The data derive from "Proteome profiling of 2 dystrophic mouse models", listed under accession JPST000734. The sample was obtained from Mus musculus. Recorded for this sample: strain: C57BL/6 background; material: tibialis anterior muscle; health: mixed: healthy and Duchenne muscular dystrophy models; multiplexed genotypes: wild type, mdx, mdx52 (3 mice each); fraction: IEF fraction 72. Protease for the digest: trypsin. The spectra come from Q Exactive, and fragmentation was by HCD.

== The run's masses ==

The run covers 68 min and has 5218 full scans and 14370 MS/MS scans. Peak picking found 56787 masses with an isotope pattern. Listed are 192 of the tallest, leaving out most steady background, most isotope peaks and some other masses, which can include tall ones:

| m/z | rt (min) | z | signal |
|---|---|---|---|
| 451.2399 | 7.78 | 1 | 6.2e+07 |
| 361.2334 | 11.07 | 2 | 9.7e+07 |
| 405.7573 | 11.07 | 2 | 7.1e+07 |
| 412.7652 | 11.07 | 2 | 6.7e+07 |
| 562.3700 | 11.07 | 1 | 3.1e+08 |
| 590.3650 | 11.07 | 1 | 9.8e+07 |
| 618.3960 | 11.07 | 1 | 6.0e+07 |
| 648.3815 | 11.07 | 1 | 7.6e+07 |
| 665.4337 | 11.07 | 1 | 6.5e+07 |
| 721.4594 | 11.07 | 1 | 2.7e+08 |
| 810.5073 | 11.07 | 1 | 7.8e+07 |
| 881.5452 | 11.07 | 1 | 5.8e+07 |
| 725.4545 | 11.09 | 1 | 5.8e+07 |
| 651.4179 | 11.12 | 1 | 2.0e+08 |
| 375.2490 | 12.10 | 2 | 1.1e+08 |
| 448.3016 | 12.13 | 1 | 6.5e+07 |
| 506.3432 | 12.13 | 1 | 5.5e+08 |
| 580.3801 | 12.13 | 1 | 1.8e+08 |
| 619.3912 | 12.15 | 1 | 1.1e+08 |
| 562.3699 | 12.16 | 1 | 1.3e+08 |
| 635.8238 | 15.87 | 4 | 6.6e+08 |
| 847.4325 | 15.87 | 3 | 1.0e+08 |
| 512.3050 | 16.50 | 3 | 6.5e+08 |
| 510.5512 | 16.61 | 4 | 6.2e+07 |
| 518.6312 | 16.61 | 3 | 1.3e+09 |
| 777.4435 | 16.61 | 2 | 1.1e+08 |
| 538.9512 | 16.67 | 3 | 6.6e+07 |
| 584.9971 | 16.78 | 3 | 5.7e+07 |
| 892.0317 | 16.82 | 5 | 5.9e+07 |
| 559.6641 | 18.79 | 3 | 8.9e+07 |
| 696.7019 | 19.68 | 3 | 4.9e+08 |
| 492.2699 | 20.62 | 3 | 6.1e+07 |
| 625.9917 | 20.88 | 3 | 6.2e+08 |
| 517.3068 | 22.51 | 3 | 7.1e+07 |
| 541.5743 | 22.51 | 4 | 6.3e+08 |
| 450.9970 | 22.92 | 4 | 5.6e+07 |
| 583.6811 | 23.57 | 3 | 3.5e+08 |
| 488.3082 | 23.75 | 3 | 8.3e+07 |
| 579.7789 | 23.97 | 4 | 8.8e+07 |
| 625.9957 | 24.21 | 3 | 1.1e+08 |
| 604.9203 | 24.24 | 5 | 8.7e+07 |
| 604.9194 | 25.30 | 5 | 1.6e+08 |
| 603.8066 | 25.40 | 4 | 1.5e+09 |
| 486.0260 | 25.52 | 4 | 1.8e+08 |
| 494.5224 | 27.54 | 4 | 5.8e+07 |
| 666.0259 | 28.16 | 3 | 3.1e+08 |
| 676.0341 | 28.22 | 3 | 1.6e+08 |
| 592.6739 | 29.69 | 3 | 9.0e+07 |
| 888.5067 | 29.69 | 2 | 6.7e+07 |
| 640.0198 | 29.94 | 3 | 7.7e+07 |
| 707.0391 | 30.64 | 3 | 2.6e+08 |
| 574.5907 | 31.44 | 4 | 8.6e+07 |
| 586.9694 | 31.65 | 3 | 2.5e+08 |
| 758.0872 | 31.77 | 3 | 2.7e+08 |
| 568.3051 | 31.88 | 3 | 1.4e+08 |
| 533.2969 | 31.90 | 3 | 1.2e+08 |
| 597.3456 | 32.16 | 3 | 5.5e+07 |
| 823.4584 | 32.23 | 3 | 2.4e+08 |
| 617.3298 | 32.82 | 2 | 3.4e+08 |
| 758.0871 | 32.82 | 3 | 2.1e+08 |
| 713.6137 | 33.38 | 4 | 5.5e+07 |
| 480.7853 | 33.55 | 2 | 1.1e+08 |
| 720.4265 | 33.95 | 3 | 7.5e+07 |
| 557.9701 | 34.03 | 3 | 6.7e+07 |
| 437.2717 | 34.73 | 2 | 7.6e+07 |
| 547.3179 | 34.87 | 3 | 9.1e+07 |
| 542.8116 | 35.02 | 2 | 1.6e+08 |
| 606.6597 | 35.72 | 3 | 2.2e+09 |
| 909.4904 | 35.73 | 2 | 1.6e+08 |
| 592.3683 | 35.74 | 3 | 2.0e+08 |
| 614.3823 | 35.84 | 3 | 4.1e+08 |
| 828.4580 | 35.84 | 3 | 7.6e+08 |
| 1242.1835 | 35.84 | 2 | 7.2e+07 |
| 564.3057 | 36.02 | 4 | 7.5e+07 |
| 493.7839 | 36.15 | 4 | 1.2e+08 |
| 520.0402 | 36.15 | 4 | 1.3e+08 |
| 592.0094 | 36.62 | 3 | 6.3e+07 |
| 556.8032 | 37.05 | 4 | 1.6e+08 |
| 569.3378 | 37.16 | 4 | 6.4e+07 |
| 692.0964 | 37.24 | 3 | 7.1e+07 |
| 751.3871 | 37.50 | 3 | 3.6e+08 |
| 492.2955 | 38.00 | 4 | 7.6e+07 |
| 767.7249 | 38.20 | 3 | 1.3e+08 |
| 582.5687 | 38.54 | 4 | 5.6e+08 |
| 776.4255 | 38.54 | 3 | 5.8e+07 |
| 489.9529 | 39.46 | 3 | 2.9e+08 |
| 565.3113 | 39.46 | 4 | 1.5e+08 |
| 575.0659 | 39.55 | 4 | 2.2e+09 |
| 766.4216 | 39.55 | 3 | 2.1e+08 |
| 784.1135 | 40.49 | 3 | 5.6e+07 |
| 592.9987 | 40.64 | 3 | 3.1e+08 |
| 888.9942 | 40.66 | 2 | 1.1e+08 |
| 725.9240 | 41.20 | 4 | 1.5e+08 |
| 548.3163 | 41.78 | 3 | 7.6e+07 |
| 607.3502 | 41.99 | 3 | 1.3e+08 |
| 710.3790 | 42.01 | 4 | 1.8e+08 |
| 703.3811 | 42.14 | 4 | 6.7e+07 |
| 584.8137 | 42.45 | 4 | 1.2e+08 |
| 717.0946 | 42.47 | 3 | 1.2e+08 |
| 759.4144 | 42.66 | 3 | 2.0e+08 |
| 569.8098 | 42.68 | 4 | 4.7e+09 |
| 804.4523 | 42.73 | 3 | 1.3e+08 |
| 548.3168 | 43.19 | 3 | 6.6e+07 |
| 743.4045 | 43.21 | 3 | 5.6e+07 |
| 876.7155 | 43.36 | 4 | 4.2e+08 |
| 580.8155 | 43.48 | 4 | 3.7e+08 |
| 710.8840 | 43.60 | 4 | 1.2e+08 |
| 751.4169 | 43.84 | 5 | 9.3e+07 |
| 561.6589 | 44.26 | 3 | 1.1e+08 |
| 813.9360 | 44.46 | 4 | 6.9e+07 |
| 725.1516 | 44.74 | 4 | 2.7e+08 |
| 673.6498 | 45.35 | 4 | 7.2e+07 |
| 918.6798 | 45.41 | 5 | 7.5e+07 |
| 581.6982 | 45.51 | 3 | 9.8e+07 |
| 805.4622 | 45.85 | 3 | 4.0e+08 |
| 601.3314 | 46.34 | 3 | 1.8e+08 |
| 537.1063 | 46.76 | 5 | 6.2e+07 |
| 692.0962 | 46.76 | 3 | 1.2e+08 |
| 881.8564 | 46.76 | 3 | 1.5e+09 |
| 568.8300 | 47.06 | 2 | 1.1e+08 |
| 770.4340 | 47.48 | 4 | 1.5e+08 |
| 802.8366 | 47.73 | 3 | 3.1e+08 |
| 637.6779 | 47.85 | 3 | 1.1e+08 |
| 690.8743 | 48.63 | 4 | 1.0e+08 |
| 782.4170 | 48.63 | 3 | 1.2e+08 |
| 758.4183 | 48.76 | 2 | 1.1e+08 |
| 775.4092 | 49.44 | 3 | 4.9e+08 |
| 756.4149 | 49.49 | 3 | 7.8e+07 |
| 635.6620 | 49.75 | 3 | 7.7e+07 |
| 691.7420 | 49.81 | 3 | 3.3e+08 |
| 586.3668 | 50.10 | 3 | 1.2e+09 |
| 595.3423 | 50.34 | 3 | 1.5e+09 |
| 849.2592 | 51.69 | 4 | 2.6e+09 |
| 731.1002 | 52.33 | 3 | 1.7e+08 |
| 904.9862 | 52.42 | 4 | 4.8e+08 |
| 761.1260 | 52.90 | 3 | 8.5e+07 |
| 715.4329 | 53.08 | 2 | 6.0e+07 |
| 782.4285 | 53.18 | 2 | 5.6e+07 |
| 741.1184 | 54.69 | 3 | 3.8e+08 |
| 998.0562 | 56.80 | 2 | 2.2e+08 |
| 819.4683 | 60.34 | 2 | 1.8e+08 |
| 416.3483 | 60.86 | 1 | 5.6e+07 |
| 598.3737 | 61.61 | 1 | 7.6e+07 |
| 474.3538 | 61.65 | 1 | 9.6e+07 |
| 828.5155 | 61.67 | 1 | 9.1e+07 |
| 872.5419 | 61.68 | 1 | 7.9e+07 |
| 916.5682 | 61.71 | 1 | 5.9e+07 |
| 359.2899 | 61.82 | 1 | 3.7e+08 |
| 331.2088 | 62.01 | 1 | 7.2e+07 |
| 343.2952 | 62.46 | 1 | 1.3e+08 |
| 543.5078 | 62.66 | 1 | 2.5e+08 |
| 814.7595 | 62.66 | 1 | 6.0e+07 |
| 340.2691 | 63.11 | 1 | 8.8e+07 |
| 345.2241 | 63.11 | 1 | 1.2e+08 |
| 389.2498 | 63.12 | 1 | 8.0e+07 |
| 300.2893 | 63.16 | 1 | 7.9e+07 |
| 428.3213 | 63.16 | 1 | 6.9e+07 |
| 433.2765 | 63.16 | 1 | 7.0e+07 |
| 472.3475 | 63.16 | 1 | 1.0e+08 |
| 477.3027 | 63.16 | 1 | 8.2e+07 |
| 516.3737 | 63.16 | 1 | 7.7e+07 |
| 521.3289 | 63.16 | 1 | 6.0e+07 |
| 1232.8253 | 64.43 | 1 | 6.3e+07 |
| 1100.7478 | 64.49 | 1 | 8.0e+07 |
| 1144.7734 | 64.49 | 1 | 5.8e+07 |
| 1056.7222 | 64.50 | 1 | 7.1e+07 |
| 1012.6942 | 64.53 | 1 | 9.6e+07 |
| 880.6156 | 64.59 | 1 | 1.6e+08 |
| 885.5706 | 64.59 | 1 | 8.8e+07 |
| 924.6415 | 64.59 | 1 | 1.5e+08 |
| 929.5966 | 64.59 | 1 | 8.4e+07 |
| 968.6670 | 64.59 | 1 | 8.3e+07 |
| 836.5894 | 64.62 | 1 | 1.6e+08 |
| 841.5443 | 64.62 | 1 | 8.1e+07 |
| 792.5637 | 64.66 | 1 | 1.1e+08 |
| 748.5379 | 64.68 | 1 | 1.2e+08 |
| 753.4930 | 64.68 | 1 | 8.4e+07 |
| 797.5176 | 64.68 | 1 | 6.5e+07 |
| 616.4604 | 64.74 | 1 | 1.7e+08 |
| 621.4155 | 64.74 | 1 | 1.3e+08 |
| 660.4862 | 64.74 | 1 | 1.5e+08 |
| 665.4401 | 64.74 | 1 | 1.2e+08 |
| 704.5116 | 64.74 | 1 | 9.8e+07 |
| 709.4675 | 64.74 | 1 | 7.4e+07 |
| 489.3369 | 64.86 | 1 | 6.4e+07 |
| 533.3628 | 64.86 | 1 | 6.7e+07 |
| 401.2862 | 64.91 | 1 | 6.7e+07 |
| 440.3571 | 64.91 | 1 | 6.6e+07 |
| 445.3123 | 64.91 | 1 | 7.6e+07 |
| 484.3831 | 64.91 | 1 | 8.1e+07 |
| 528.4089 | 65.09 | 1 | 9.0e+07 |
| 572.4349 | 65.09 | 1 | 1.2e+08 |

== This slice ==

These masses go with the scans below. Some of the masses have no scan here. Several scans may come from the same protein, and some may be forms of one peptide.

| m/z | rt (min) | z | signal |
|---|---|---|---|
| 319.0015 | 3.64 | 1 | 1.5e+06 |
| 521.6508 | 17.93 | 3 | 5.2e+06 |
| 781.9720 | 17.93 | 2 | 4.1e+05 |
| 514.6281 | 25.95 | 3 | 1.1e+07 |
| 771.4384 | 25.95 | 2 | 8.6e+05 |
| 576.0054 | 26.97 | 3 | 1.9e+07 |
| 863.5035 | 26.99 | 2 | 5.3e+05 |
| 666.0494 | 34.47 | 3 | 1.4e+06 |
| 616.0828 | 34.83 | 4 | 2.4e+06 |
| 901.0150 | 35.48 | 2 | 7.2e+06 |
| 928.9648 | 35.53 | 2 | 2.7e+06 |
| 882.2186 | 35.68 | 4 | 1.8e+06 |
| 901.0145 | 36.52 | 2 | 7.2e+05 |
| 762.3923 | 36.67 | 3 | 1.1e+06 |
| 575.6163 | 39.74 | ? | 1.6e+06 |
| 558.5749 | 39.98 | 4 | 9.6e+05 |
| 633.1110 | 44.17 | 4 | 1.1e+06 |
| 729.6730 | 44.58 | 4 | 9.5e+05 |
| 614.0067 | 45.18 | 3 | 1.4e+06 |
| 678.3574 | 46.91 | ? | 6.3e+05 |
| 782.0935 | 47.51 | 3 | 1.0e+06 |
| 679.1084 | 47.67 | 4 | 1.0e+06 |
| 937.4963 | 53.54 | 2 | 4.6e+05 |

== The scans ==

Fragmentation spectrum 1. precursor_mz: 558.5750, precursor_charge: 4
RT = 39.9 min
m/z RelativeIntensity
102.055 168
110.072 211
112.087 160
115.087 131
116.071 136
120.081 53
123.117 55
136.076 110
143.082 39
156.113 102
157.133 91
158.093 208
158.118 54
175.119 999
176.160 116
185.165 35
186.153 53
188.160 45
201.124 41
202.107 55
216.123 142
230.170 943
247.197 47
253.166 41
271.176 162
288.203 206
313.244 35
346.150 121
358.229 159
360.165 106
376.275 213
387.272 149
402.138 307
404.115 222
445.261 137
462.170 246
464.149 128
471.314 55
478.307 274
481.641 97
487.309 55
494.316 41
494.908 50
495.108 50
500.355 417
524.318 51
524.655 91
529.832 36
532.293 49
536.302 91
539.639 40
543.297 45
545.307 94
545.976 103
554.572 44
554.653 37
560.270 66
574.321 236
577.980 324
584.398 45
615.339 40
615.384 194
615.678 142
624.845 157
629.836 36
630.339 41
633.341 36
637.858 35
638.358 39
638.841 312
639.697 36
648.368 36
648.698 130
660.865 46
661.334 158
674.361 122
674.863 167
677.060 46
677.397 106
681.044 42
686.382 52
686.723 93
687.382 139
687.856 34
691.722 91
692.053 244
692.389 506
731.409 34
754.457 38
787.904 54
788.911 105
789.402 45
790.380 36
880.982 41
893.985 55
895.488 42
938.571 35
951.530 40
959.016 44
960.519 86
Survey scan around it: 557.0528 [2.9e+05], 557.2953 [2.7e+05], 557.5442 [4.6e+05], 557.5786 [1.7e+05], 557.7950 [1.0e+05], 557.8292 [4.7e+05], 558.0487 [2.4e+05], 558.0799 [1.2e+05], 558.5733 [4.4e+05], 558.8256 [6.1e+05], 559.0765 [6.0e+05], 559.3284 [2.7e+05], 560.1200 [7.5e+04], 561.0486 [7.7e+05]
Proposed peptide: [TMT6plex]-QSSEEK[TMT6plex]EAIRDIVLR 99%
From: LIM and calponin homology domains 1 (Limch1, A0A571BG24)
Peak identities: 175.119 (y(1)); 230.170 (whole tag); 500.355 (y(4)); 577.980 (b(11)^3+); 638.841 (b(7)^2+); 478.307 (y(8)^2+); 574.321 (b(6)^2+); 158.093 (y(1)-NH3); 288.203 (y(2)); 615.384 (y(5)); 102.055 (E immonium); 674.863 (b(8)^2+ 13C); 271.176 (y(2)-NH3); 112.087 (R-NH3 immonium); 358.229 (b(1)); 661.334 (b(4)); 387.272 (y(3)); 615.678 (b(12)^3+); 445.261 (b(2)); 648.698 (b(13)^3+); 674.361 (b(8)^2+); 524.655 (y(11)^3+ 13C); 524.318 (y(11)^3+); 532.293 (b(3)); 630.339 (b(7)-H2O^2+ 13C); 539.639 (b(10)^3+); 754.457 (y(6)-NH3); 633.341 (a(4)); 629.836 (b(7)-H2O^2+); 790.380 (b(5)); 938.571 (y(8)-NH3)

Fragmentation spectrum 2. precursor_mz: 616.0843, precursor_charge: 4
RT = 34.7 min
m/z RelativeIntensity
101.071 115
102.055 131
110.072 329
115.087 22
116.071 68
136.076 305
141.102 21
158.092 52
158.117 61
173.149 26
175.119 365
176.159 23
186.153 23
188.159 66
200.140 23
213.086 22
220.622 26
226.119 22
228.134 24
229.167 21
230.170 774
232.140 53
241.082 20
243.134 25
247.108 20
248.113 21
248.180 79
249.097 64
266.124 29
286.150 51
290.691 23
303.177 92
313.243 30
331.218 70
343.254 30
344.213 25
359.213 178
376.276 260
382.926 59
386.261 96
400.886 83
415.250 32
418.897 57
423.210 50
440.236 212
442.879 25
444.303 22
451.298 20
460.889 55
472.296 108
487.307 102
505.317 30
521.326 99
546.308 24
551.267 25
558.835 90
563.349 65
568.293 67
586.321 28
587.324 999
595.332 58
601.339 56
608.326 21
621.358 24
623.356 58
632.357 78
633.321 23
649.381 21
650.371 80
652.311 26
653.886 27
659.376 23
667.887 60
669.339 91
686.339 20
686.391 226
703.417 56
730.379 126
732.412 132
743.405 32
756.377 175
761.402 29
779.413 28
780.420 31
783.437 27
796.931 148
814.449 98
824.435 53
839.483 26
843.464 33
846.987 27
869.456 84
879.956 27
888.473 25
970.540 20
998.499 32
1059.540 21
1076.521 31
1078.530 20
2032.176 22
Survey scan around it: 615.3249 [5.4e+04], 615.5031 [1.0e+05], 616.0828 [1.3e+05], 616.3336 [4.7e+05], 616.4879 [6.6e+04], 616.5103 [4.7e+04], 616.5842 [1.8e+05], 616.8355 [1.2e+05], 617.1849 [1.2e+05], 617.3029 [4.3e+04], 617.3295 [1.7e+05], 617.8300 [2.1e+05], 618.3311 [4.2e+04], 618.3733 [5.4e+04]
Proposed peptide: [TMT6plex]-EIDVQYK[TMT6plex]EELSTQHQR 99%
From: E3 ubiquitin-protein ligase RNF213 (Rnf213, E9Q555)
Peak identities: 587.324 (b(3)); 230.170 (whole tag); 175.119 (y(1)); 110.072 (H immonium); 136.076 (Y immonium); 686.391 (b(4)); 440.236 (y(3)); 359.213 (b(1)); 756.377 (y(6)); 796.931 (b(9)^2+); 732.412 (b(8)^2+); 102.055 (E immonium); 101.071 (Q immonium); 472.296 (b(2)); 487.307 (internal K[TMT6plex]E); 521.326 (internal YK[TMT6plex]); 814.449 (b(5)); 303.177 (y(2)); 669.339 (y(5)); 869.456 (y(7)); 650.371 (internal YK[TMT6plex]E); 632.357 (internal YK[TMT6plex]E-H2O); 331.218 (a(1)); 568.293 (y(4)); 667.887 (b(7)^2+); 824.435 (y(11)^2+); 158.092 (y(1)-NH3); 286.150 (y(2)-NH3); 423.210 (y(3)-NH3); 998.499 (y(8)); 266.124 (internal QH); 779.413 (internal YK[TMT6plex]EE); 879.956 (y(12)-NH3^2+); 220.622 (y(3)^2+); 652.311 (y(5)-NH3); 243.134 (internal EL); 888.473 (y(12)^2+); 551.267 (y(4)-NH3); 228.134 (internal VQ); 659.376 (b(7)-NH3^2+); 200.140 (internal VQ-CO); 444.303 (a(2))

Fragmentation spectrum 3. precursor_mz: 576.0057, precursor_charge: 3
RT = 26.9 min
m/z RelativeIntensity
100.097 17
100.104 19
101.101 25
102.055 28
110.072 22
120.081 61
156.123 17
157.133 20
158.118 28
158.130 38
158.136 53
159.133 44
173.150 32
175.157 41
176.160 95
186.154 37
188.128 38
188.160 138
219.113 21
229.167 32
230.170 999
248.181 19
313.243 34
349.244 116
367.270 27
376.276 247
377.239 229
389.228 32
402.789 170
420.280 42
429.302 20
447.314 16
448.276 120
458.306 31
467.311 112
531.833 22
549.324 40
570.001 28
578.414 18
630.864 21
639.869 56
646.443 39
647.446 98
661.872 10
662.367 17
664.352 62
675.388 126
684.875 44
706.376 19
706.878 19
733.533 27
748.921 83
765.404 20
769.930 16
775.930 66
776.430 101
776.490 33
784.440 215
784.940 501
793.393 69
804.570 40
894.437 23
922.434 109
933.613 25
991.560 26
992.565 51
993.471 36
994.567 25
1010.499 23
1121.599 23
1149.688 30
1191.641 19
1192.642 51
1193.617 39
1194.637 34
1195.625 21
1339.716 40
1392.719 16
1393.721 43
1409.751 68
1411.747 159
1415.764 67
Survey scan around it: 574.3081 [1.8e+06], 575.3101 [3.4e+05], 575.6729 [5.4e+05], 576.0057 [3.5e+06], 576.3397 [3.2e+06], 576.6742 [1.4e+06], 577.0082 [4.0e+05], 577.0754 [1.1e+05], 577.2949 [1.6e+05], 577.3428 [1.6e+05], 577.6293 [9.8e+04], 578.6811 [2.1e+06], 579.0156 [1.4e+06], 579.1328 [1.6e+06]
Proposed peptide: [TMT6plex]-FAESEEAK[TMT6plex]K[TMT6plex] 99%
From: Alpha-1-antitrypsin 1-5 (Serpina1e, Q00898) (or a close relative)
Peak identities: 230.170 (whole tag); 376.276 (y(1)); 377.239 (b(1)); 402.789 (y(3)^2+); 675.388 (y(8)^2+); 448.276 (b(2)); 349.244 (a(1)); 467.311 (y(4)^2+); 922.434 (b(6)); 793.393 (b(5)); 664.352 (b(4)); 120.081 (F immonium); 639.869 (y(7)^2+); 420.280 (a(2)); 549.324 (a(3)); 804.570 (y(3)); 993.471 (b(7)); 458.306 (y(4)-H2O^2+); 1149.688 (y(6)); 102.055 (E immonium); 570.001 (parent-H2O^3+); 733.533 (y(2)); 367.270 (y(2)^2+); 933.613 (y(4)); 894.437 (a(6)); 531.833 (y(5)^2+); 630.864 (y(7)-H2O^2+)

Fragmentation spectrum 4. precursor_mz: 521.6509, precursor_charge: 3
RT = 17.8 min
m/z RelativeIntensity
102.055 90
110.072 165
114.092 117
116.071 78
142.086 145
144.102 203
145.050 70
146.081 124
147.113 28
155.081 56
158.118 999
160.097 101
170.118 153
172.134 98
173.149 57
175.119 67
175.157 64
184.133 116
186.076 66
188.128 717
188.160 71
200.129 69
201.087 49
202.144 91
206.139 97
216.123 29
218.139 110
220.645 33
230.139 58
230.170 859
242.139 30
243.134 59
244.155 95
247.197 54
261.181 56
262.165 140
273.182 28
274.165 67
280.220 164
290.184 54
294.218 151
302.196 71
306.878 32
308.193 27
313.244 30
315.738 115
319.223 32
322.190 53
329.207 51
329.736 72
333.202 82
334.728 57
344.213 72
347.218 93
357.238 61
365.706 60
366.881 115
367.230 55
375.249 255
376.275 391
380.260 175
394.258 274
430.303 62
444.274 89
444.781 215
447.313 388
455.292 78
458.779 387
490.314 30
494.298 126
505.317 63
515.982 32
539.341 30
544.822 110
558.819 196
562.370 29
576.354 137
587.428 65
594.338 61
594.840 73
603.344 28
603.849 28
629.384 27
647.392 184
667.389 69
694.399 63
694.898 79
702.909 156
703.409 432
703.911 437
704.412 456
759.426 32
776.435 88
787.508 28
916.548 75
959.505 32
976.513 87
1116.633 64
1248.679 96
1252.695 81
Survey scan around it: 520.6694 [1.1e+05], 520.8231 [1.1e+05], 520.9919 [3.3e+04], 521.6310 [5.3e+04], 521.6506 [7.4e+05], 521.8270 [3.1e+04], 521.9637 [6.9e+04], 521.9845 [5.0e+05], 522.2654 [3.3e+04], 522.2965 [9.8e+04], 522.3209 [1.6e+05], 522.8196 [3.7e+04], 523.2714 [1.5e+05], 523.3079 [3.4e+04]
Proposed peptide: [TMT6plex]-K[TMT6plex]AEEAEAK[TMT6plex] 99%
From: Ubiquitin-associated protein 1 (Ubap1, Q8BH48)
Peak identities: 230.170 (whole tag); 376.275 (y(1)); 447.313 (y(2)); 458.779 (b(4)^2+); 394.258 (b(3)^2+); 558.819 (b(6)^2+); 647.392 (y(4)); 294.218 (b(1)^2+); 576.354 (y(3)); 494.298 (b(5)^2+); 102.055 (E immonium); 776.435 (y(5)); 976.513 (y(7)); 916.548 (b(4)); 594.840 (b(7)^2+ 13C); 329.736 (b(2)^2+); 587.428 (b(1)); 1116.633 (b(6)); 594.338 (b(7)^2+); 787.508 (b(3)); 629.384 (y(4)-H2O)

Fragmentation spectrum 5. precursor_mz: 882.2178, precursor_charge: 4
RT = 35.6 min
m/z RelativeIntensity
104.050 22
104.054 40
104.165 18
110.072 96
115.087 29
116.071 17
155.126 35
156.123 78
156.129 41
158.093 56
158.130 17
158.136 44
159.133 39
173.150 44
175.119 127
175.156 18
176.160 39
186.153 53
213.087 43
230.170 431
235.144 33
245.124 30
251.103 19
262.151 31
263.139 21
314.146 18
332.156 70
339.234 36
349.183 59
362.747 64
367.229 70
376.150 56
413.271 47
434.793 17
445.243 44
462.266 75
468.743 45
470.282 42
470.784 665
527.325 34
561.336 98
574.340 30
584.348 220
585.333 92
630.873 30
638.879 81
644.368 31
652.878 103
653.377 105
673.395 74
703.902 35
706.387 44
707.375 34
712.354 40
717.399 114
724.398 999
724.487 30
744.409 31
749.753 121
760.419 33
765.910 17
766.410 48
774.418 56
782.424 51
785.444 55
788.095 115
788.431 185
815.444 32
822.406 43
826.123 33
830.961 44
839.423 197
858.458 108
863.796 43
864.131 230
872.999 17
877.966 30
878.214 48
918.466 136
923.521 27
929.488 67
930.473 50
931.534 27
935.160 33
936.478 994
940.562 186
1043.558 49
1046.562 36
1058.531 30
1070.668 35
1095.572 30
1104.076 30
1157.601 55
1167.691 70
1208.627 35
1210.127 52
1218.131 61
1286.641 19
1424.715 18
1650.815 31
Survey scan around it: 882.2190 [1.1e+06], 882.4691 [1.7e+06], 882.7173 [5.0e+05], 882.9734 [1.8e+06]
Proposed peptide: [TMT6plex]-HK[TMT6plex]TDLNHENLK[TMT6plex]GGDDLDPN[Deamidated]YVLSSR 99%
From: Creatine kinase M-type (Ckm, P07310)
Peak identities: 724.398 (y(6)); 936.478 (y(8)); 470.784 (b(4)^2+); 230.170 (whole tag); 864.131 (b(17)^3+); 584.348 (b(6)^2+); 839.423 (y(7)); 940.562 (b(4)); 788.431 (b(15)^3+ 13C); 918.466 (y(8)-H2O); 175.119 (y(1)); 749.753 (b(14)^3+); 788.095 (b(15)^3+); 717.399 (b(8)^2+); 653.377 (b(7)^2+ 13C); 652.878 (b(7)^2+); 561.336 (y(5)); 110.072 (H immonium); 462.266 (y(4)); 673.395 (b(11)^3+); 332.156 (y(3)-NH3); 367.229 (b(1)); 1167.691 (b(6)); 362.747 (b(2)^2+); 349.183 (y(3)); 158.093 (y(1)-NH3); 376.150 (internal PN[Deamidated]Y); 774.418 (b(9)^2+); 878.214 (parent-NH3^4+ 13C); 413.271 (b(3)^2+); 468.743 (y(8)^2+); 445.243 (y(4)-NH3); 830.961 (b(10)^2+); 706.387 (y(6)-H2O); 822.406 (y(7)-NH3); 213.087 (internal DP); 339.234 (a(1)); 707.375 (y(6)-NH3); 527.325 (b(5)^2+); 235.144 (internal YV-CO); 262.151 (y(2)); 644.368 (b(7)-NH3^2+); 724.487 (b(2)); 877.966 (parent-NH3^4+); 245.124 (y(2)-NH3); 574.340 (internal K[TMT6plex]TD); 263.139 (internal YV); 765.910 (b(9)-NH3^2+)

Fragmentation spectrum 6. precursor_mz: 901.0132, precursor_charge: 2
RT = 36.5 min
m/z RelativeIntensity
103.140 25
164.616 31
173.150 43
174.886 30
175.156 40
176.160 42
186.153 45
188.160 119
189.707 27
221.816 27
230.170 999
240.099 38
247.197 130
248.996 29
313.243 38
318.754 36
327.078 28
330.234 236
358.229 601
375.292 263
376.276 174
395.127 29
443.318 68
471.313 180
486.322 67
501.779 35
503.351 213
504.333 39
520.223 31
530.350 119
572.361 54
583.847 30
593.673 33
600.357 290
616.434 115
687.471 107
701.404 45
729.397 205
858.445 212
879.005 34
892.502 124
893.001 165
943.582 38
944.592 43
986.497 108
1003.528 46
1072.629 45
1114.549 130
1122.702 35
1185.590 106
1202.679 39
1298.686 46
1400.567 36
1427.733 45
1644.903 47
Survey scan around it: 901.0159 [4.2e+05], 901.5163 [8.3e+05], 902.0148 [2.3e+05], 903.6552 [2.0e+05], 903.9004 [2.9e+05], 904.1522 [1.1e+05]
Proposed peptide: [TMT6plex]-QLEEEQSVRPK[TMT6plex] 99%
From: G2/mitotic-specific cyclin-B1 (Ccnb1, P24860)
Peak identities: 230.170 (whole tag); 358.229 (b(1)); 600.357 (b(3)); 330.234 (a(1)); 858.445 (b(5)); 729.397 (b(4)); 471.313 (b(2)); 376.276 (y(1)); 893.001 (parent-NH3^2+ 13C); 892.502 (parent-NH3^2+); 986.497 (b(6)); 443.318 (a(2)); 572.361 (a(3)); 1072.629 (y(7)); 701.404 (a(4)); 944.592 (y(6) 13C); 943.582 (y(6))

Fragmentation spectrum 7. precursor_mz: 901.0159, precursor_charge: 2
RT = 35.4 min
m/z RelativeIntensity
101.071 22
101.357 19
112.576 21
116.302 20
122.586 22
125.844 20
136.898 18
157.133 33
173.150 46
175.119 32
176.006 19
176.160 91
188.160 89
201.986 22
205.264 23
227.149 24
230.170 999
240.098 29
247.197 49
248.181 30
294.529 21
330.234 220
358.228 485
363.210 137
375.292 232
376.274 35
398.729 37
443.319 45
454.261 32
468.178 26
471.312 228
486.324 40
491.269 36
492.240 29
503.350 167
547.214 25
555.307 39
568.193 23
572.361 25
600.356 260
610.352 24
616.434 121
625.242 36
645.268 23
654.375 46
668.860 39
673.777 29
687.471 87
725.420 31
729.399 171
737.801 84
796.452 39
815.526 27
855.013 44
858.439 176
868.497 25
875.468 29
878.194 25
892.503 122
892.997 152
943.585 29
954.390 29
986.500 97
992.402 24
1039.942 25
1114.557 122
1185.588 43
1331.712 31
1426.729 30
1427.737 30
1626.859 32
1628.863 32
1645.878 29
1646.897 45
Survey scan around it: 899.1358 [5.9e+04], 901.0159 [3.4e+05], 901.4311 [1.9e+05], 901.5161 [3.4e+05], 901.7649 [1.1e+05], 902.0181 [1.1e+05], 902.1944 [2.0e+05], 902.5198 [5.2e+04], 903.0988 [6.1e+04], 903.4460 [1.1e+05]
Same precursor as scan 6. The peaks in common include scan 6's b(1), b(2), b(3), b(4), b(5), b(6), y(1) and y(6).
Proposed peptide: [TMT6plex]-QLEEEQSVRPK[TMT6plex] 99%
From: G2/mitotic-specific cyclin-B1 (Ccnb1, P24860)
Peak identities: 230.170 (whole tag); 358.228 (b(1)); 600.356 (b(3)); 471.312 (b(2)); 330.234 (a(1)); 858.439 (b(5)); 729.399 (b(4)); 892.997 (parent-NH3^2+ 13C); 892.503 (parent-NH3^2+); 986.500 (b(6)); 443.319 (a(2)); 376.274 (y(1)); 943.585 (y(6)); 815.526 (y(5)); 572.361 (a(3)); 101.071 (Q immonium)

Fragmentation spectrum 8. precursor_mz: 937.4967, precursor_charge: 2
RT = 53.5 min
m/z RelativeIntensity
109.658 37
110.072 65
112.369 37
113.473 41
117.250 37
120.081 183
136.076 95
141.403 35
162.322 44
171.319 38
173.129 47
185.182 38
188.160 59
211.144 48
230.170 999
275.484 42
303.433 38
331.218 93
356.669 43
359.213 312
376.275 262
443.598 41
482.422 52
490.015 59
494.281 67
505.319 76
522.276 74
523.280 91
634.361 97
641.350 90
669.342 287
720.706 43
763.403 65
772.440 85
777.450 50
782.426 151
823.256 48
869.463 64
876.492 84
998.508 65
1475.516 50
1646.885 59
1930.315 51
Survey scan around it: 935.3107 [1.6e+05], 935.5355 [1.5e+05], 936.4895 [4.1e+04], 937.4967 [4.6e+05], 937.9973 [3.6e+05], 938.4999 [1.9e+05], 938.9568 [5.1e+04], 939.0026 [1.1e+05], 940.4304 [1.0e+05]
Proposed peptide: [TMT6plex]-EYFLSEIEEEK[TMT6plex] 99%
From: Kelch-like protein 41 (Klhl41, A2AUC9)
Peak identities: 230.170 (whole tag); 359.213 (b(1)); 669.342 (b(3)); 376.275 (y(1)); 120.081 (F immonium); 782.426 (b(4)); 634.361 (y(3)); 136.076 (Y immonium); 331.218 (a(1)); 641.350 (a(3)); 876.492 (y(5)); 505.319 (y(2)); 522.276 (b(2)); 494.281 (a(2)); 763.403 (y(4)); 998.508 (b(6)); 869.463 (b(5))

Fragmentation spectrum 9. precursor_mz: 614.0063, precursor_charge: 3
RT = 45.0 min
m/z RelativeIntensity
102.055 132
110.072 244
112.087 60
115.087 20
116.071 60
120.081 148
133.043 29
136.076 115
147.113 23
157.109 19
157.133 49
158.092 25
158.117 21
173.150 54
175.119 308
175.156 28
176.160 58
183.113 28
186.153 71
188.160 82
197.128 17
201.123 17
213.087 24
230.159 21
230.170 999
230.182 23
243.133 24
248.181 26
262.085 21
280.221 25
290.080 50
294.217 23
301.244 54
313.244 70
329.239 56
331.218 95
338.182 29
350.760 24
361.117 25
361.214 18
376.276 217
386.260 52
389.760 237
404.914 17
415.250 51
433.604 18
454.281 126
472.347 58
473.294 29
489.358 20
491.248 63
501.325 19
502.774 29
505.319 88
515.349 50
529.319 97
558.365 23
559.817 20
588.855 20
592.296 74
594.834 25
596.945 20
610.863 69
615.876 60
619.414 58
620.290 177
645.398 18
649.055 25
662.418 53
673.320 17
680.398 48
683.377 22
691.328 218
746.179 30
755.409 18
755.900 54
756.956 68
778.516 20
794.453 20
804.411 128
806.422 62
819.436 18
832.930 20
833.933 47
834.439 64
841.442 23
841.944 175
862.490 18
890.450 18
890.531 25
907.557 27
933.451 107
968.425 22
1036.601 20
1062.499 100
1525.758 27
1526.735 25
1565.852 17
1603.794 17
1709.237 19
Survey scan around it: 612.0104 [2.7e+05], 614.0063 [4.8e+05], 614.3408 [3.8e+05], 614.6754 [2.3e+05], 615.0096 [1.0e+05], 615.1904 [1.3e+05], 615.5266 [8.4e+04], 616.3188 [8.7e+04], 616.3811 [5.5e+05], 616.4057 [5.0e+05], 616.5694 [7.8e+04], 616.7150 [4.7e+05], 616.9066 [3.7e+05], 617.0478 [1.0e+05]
Proposed peptide: [TMT6plex]-TC[Carbamidomethyl]EALEEVFK[TMT6plex]R 99%
From: Protein phosphatase 1 regulatory subunit 37 (Ppp1r37, Q8BKR5)
Peak identities: 230.170 (whole tag); 175.119 (y(1)); 389.760 (y(4)^2+); 691.328 (b(4)); 620.290 (b(3)); 120.081 (F immonium); 102.055 (E immonium); 804.411 (b(5)); 454.281 (y(5)^2+); 933.451 (b(6)); 1062.499 (b(7)); 331.218 (b(1)); 592.296 (a(3)); 610.863 (y(8)^2+); 491.248 (b(2)); 112.087 (R-NH3 immonium); 662.418 (y(3)-NH3); 515.349 (y(2)-NH3); 133.043 (C(cam) immonium); 907.557 (y(5)); 158.092 (y(1)-NH3); 361.117 (internal C[Carbamidomethyl]EA); 890.531 (y(5)-NH3); 778.516 (y(4)); 1036.601 (y(6)); 157.109 (y(1)-H2O); 673.320 (b(4)-H2O)

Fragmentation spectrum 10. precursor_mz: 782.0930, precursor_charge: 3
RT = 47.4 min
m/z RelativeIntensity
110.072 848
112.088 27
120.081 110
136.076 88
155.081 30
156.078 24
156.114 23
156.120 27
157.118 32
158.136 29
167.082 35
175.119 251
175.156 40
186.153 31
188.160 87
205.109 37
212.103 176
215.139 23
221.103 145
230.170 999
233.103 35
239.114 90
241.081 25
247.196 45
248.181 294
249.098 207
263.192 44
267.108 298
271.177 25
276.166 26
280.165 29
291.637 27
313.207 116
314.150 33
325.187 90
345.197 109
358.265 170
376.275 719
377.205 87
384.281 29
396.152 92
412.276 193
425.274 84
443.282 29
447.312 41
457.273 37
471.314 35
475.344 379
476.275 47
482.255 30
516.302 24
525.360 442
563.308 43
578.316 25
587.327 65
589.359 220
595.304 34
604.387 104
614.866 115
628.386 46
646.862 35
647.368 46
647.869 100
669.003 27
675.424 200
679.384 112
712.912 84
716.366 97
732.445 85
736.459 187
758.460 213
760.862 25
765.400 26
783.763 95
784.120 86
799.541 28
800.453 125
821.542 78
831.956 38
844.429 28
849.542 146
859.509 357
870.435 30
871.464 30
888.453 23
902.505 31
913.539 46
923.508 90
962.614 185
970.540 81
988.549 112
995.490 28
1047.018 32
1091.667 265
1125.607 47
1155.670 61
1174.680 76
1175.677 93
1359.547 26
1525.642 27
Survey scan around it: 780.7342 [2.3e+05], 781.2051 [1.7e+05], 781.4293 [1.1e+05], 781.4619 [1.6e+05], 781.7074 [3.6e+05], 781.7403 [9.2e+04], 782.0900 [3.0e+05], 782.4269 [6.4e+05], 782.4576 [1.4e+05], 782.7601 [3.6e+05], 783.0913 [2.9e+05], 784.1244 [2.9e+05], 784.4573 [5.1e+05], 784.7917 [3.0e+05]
Proposed peptide: [TMT6plex]-M[Oxidation]VLPNLLEHETM[Oxidation]AEVK[TMT6plex] 99%
From: Secreted frizzled-related protein 1 (Sfrp1, Q8C4U3)
Peak identities: 230.170 (whole tag); 110.072 (H immonium); 376.275 (y(1)); 525.360 (b(3)-CH4SO); 475.344 (y(2)); 859.509 (y(6)-CH4SO); 1091.667 (b(8)-CH4SO); 589.359 (b(3)); 758.460 (y(5)-CH4SO); 675.424 (y(4)); 412.276 (b(2)-CH4SO); 736.459 (b(5)-CH4SO); 358.265 (y(1)-H2O); 849.542 (b(6)-CH4SO); 800.453 (b(5)); 988.549 (y(7)-CH4SO); 604.387 (y(3)); 716.366 (y(10)^2+); 396.152 (internal EHE); 923.508 (y(6)); 325.187 (internal LPN); 377.205 (b(1)); 1155.670 (b(8)); 1125.607 (y(8)-CH4SO); 476.275 (b(2)); 647.368 (b(9)^2+ 13C); 913.539 (b(6)); 563.308 (y(8)-CH4SO^2+); 646.862 (b(9)^2+); 595.304 (y(8)^2+)

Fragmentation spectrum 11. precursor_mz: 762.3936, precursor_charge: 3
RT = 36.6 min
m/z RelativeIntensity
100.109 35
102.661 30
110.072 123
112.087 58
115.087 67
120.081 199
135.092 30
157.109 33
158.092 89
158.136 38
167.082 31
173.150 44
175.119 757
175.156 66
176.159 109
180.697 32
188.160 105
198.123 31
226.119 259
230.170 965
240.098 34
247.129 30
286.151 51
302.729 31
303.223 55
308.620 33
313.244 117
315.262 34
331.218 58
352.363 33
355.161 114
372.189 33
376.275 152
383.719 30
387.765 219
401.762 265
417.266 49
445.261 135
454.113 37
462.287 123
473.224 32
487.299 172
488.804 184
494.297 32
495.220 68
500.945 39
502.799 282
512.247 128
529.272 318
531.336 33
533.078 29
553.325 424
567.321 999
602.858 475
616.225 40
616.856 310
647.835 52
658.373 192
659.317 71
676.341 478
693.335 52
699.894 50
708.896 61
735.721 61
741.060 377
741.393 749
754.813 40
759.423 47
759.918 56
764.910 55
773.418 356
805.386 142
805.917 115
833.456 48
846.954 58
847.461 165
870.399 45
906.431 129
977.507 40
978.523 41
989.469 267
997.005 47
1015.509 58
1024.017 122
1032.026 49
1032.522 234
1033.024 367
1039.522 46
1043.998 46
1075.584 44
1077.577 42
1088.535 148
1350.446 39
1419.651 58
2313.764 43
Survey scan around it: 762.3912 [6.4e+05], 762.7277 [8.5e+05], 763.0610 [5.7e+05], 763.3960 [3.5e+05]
Proposed peptide: [TMT6plex]-TNK[TMT6plex]W[Oxidation]EVM[Oxidation]TEFPQER 90%
From: Kelch-like protein 41 (Klhl41, A2AUC9)
Peak identities: 567.321 (b(5)^2+); 230.170 (whole tag); 175.119 (y(1)); 741.393 (parent-CH4SO^3+ 13C); 676.341 (y(5)); 741.060 (parent-CH4SO^3+); 529.272 (y(4)); 616.856 (b(6)^2+); 502.799 (b(4)^2+); 989.469 (y(8)-CH4SO); 401.762 (b(3)^2+); 120.081 (F immonium); 1088.535 (y(9)-CH4SO); 805.386 (y(6)); 445.261 (b(2)); 906.431 (y(7)); 512.247 (y(4)-NH3); 355.161 (internal PQE); 158.092 (y(1)-NH3); 659.317 (y(5)-NH3); 495.220 (y(11)^3+); 1419.651 (y(11)-CH4SO); 331.218 (b(1)); 112.087 (R-NH3 immonium); 303.223 (a(1)); 286.151 (y(2)-H2O); 417.266 (a(2)); 157.109 (y(1)-H2O)

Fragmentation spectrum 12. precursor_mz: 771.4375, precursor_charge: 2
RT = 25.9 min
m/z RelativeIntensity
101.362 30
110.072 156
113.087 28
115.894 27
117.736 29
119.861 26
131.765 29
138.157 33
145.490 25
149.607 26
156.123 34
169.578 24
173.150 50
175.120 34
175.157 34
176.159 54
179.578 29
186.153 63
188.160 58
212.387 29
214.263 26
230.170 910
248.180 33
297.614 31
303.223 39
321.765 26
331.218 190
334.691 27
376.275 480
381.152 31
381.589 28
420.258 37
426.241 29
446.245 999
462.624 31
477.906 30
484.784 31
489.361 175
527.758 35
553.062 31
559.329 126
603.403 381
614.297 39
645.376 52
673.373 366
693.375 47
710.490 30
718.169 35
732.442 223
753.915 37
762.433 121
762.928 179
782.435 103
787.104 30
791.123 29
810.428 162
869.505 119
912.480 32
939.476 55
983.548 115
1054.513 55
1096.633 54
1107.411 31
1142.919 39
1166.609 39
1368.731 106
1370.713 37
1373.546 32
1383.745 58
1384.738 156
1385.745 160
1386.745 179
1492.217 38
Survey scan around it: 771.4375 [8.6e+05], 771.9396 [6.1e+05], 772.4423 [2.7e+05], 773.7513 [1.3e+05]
Proposed peptide: [TMT6plex]-TDLNHENLK[TMT6plex] 99%
From: Creatine kinase M-type (Ckm, P07310)
Peak identities: 446.245 (b(2)); 230.170 (whole tag); 376.275 (y(1)); 603.403 (y(3)); 673.373 (b(4)); 732.442 (y(4)); 331.218 (b(1)); 762.928 (parent-NH3^2+); 489.361 (y(2)); 810.428 (b(5)); 110.072 (H immonium); 559.329 (b(3)); 762.433 (parent-H2O^2+); 869.505 (y(5)); 983.548 (y(6)); 782.435 (a(5)); 939.476 (b(6)); 1096.633 (y(7)); 645.376 (a(4)); 303.223 (a(1)); 1166.609 (b(8)); 381.152 (internal NHE)

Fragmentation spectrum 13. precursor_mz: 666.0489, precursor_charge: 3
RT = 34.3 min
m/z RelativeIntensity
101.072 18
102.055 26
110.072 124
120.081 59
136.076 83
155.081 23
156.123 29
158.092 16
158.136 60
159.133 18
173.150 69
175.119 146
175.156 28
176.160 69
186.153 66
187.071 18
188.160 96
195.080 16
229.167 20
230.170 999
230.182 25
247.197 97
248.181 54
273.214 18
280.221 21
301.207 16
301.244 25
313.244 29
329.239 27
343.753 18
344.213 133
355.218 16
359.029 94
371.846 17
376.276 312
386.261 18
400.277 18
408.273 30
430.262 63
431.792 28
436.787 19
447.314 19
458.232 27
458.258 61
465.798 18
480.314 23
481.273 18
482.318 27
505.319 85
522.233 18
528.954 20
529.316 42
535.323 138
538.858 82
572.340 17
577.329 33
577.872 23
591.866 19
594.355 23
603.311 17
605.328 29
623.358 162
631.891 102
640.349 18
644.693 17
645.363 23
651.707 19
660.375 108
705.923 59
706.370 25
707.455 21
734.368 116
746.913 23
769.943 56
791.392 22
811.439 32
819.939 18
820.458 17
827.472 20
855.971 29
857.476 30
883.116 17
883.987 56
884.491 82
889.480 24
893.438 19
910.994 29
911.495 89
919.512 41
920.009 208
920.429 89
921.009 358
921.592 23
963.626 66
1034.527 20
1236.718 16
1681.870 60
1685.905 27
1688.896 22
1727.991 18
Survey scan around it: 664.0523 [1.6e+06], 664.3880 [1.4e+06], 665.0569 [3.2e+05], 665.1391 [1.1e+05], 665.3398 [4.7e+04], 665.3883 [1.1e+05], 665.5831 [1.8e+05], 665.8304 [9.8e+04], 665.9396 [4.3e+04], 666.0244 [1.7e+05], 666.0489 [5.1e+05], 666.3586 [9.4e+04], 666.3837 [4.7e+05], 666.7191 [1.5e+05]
Proposed peptide: [TMT6plex]-NNFEGEITK[TMT6plex]EK[TMT6plex] 99%
From: Protein disulfide-isomerase (P4hb, P09103)
Peak identities: 230.170 (whole tag); 376.276 (y(1)); 344.213 (b(1)); 734.368 (b(4)); 660.375 (parent-NH3^3+); 631.891 (y(7)^2+); 920.429 (b(6)); 505.319 (y(2)); 538.858 (y(5)^2+); 963.626 (y(4)); 430.262 (a(2)); 458.258 (b(2)); 120.081 (F immonium); 769.943 (y(9)^2+); 577.329 (a(3)); 605.328 (b(3)); 431.792 (y(3)^2+); 482.318 (y(4)^2+); 102.055 (E immonium); 706.370 (a(4)); 791.392 (b(5))

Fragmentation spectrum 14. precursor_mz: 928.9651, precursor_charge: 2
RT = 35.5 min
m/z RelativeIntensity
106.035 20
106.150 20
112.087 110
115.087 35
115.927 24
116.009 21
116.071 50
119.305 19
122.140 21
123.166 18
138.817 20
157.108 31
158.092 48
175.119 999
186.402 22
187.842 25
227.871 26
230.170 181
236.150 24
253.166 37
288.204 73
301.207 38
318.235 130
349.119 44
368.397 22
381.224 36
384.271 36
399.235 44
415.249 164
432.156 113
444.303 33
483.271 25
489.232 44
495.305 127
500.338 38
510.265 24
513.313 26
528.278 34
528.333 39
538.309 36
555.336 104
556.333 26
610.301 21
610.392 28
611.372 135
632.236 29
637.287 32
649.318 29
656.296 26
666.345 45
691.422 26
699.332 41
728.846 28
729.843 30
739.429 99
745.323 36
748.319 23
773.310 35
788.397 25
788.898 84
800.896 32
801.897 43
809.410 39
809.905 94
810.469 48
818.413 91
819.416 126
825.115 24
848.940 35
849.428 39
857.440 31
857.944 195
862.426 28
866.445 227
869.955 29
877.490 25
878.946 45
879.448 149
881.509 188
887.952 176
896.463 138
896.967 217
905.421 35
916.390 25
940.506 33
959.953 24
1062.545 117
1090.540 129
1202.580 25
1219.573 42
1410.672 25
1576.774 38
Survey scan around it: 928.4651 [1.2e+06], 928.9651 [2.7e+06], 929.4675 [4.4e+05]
Proposed peptide: unknown

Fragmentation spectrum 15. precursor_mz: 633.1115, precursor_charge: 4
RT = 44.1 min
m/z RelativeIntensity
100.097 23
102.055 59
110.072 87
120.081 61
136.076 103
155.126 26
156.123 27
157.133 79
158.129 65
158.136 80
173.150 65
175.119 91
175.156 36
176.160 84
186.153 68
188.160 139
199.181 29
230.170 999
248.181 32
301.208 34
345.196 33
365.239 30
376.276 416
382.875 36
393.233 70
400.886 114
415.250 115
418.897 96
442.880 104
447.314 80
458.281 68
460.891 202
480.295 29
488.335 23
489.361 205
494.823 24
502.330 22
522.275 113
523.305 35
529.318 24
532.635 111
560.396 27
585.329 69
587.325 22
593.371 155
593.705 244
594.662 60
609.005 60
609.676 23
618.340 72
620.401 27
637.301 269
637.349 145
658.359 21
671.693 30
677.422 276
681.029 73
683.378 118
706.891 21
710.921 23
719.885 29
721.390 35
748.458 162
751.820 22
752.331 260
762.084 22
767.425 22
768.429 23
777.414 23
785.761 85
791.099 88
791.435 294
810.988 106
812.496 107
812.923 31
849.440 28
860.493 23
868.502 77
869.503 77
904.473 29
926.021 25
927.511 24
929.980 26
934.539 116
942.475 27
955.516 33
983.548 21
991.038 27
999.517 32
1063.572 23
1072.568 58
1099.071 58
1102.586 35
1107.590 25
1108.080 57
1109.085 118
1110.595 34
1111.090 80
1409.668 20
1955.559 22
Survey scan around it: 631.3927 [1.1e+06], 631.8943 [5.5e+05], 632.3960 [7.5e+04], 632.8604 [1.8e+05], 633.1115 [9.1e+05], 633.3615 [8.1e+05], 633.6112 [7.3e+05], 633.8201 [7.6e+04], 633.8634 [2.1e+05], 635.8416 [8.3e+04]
Proposed peptide: [TMT6plex]-YEDDK[TMT6plex]K[TMT6plex]EWAGMLK[TMT6plex] 99%
From: Kelch-like protein 41 (Klhl41, A2AUC9)
Peak identities: 230.170 (whole tag); 376.276 (y(1)); 677.422 (y(4)); 637.301 (b(3)); 752.331 (b(4)); 593.705 (y(9)^3+ 13C); 489.361 (y(2)); 748.458 (y(5)); 593.371 (y(9)^3+); 637.349 (b(10)^3+); 934.539 (y(6)); 522.275 (b(2)); 532.635 (b(7)^3+); 136.076 (Y immonium); 681.029 (b(11)^3+); 618.340 (b(9)^3+); 393.233 (b(1)); 594.662 (b(8)^3+); 102.055 (E immonium); 955.516 (b(10)^2+); 365.239 (a(1)); 620.401 (y(3)); 710.921 (y(8)^2+); 1063.572 (y(7))

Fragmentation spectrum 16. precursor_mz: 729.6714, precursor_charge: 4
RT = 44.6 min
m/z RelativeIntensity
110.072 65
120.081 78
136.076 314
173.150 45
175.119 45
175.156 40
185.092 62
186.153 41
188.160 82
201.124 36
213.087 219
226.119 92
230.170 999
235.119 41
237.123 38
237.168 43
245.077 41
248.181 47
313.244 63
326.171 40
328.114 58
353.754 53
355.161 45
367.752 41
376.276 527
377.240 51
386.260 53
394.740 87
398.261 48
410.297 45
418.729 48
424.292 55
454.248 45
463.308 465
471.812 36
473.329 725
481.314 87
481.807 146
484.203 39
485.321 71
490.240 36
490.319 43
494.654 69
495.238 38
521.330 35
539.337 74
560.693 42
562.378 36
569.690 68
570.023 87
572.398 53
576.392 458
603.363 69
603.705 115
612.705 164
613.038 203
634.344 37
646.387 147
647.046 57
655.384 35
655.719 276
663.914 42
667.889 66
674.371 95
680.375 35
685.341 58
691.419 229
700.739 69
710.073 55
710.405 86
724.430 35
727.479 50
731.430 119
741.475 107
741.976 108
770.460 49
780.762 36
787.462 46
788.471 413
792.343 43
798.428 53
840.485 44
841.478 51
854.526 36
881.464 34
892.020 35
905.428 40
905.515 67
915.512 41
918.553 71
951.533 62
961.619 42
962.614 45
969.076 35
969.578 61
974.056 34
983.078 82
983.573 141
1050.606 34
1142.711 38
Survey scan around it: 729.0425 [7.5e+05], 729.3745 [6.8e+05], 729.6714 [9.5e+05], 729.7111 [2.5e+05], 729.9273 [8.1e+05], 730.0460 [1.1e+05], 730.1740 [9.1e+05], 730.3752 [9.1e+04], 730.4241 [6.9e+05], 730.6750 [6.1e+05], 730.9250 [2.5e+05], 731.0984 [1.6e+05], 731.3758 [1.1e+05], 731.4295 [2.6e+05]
Proposed peptide: [TMT6plex]-FK[TMT6plex]LNYK[TMT6plex]PQEEYPDLSK[TMT6plex] 99%
From: Creatine kinase M-type (Ckm, P07310)
Peak identities: 230.170 (whole tag); 376.276 (y(1)); 463.308 (y(2)); 576.392 (y(3)); 788.471 (y(5)); 136.076 (Y immonium); 655.719 (b(10)^3+); 691.419 (y(4)); 613.038 (b(9)^3+ 13C); 612.705 (b(9)^3+); 983.573 (b(10)^2+ 13C); 741.976 (b(6)^2+ 13C); 741.475 (b(6)^2+); 394.740 (y(5)^2+); 481.314 (b(4)^2+); 570.023 (b(8)^3+ 13C); 710.405 (b(11)^3+ 13C); 983.078 (b(10)^2+); 120.081 (F immonium); 918.553 (b(9)^2+); 494.654 (b(6)^3+); 569.690 (b(8)^3+); 951.533 (y(6)); 710.073 (b(11)^3+); 424.292 (b(3)^2+); 377.240 (b(1)); 770.460 (y(5)-H2O); 355.161 (internal PQE); 961.619 (b(4)); 367.752 (b(2)^2+); 326.171 (internal PDL); 484.203 (internal PQEE); 780.762 (b(13)^3+)

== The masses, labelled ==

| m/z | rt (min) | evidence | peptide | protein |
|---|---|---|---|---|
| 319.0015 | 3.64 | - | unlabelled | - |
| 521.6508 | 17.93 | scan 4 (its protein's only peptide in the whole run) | [TMT6plex]-K[TMT6plex]AEEAEAK[TMT6plex] | Ubap1 (rests on one peptide) |
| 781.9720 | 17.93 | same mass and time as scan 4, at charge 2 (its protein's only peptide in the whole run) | [TMT6plex]-K[TMT6plex]AEEAEAK[TMT6plex] | Ubap1 (rests on one peptide) |
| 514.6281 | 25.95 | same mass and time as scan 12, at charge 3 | [TMT6plex]-TDLNHENLK[TMT6plex] | Ckm |
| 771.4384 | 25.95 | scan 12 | [TMT6plex]-TDLNHENLK[TMT6plex] | Ckm |
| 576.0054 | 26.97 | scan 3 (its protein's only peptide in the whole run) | [TMT6plex]-FAESEEAK[TMT6plex]K[TMT6plex] | Serpina1e (or a close relative) (rests on one peptide) |
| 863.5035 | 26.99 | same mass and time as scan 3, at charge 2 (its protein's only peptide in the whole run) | [TMT6plex]-FAESEEAK[TMT6plex]K[TMT6plex] | Serpina1e (or a close relative) (rests on one peptide) |
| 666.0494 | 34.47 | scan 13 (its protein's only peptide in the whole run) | [TMT6plex]-NNFEGEITK[TMT6plex]EK[TMT6plex] | P4hb (rests on one peptide) |
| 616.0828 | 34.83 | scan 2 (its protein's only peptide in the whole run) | [TMT6plex]-EIDVQYK[TMT6plex]EELSTQHQR | Rnf213 (rests on one peptide) |
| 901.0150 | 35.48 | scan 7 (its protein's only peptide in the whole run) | [TMT6plex]-QLEEEQSVRPK[TMT6plex] | Ccnb1 (rests on one peptide) |
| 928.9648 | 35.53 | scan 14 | unlabelled | - |
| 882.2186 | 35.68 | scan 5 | [TMT6plex]-HK[TMT6plex]TDLNHENLK[TMT6plex]GGDDLDPN[Deamidated]YVLSSR | Ckm |
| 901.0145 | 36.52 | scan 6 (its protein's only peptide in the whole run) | [TMT6plex]-QLEEEQSVRPK[TMT6plex] | Ccnb1 (rests on one peptide) |
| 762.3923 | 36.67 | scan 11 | [TMT6plex]-TNK[TMT6plex]W[Oxidation]EVM[Oxidation]TEFPQER | Klhl41 |
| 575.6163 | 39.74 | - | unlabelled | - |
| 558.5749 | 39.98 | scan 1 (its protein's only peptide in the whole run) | [TMT6plex]-QSSEEK[TMT6plex]EAIRDIVLR | Limch1 (rests on one peptide) |
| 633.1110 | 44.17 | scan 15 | [TMT6plex]-YEDDK[TMT6plex]K[TMT6plex]EWAGMLK[TMT6plex] | Klhl41 |
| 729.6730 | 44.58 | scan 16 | [TMT6plex]-FK[TMT6plex]LNYK[TMT6plex]PQEEYPDLSK[TMT6plex] | Ckm |
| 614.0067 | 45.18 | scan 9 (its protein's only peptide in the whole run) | [TMT6plex]-TC[Carbamidomethyl]EALEEVFK[TMT6plex]R | Ppp1r37 (rests on one peptide) |
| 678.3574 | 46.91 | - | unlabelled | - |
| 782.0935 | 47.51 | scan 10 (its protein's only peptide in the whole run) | [TMT6plex]-M[Oxidation]VLPNLLEHETM[Oxidation]AEVK[TMT6plex] | Sfrp1 (rests on one peptide) |
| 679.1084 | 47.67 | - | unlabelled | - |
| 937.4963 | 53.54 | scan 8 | [TMT6plex]-EYFLSEIEEEK[TMT6plex] | Klhl41 |

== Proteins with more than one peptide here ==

- Scans 5, 12 and 16: 3 peptides of Creatine kinase M-type (Ckm, P07310). These scans cover residues 10-25 and 106-130 of its 381 residues.
- Scans 8, 11 and 15: 3 peptides of Kelch-like protein 41 (Klhl41, A2AUC9). These scans cover residues 60-70, 519-532 and 571-583 of its 606 residues.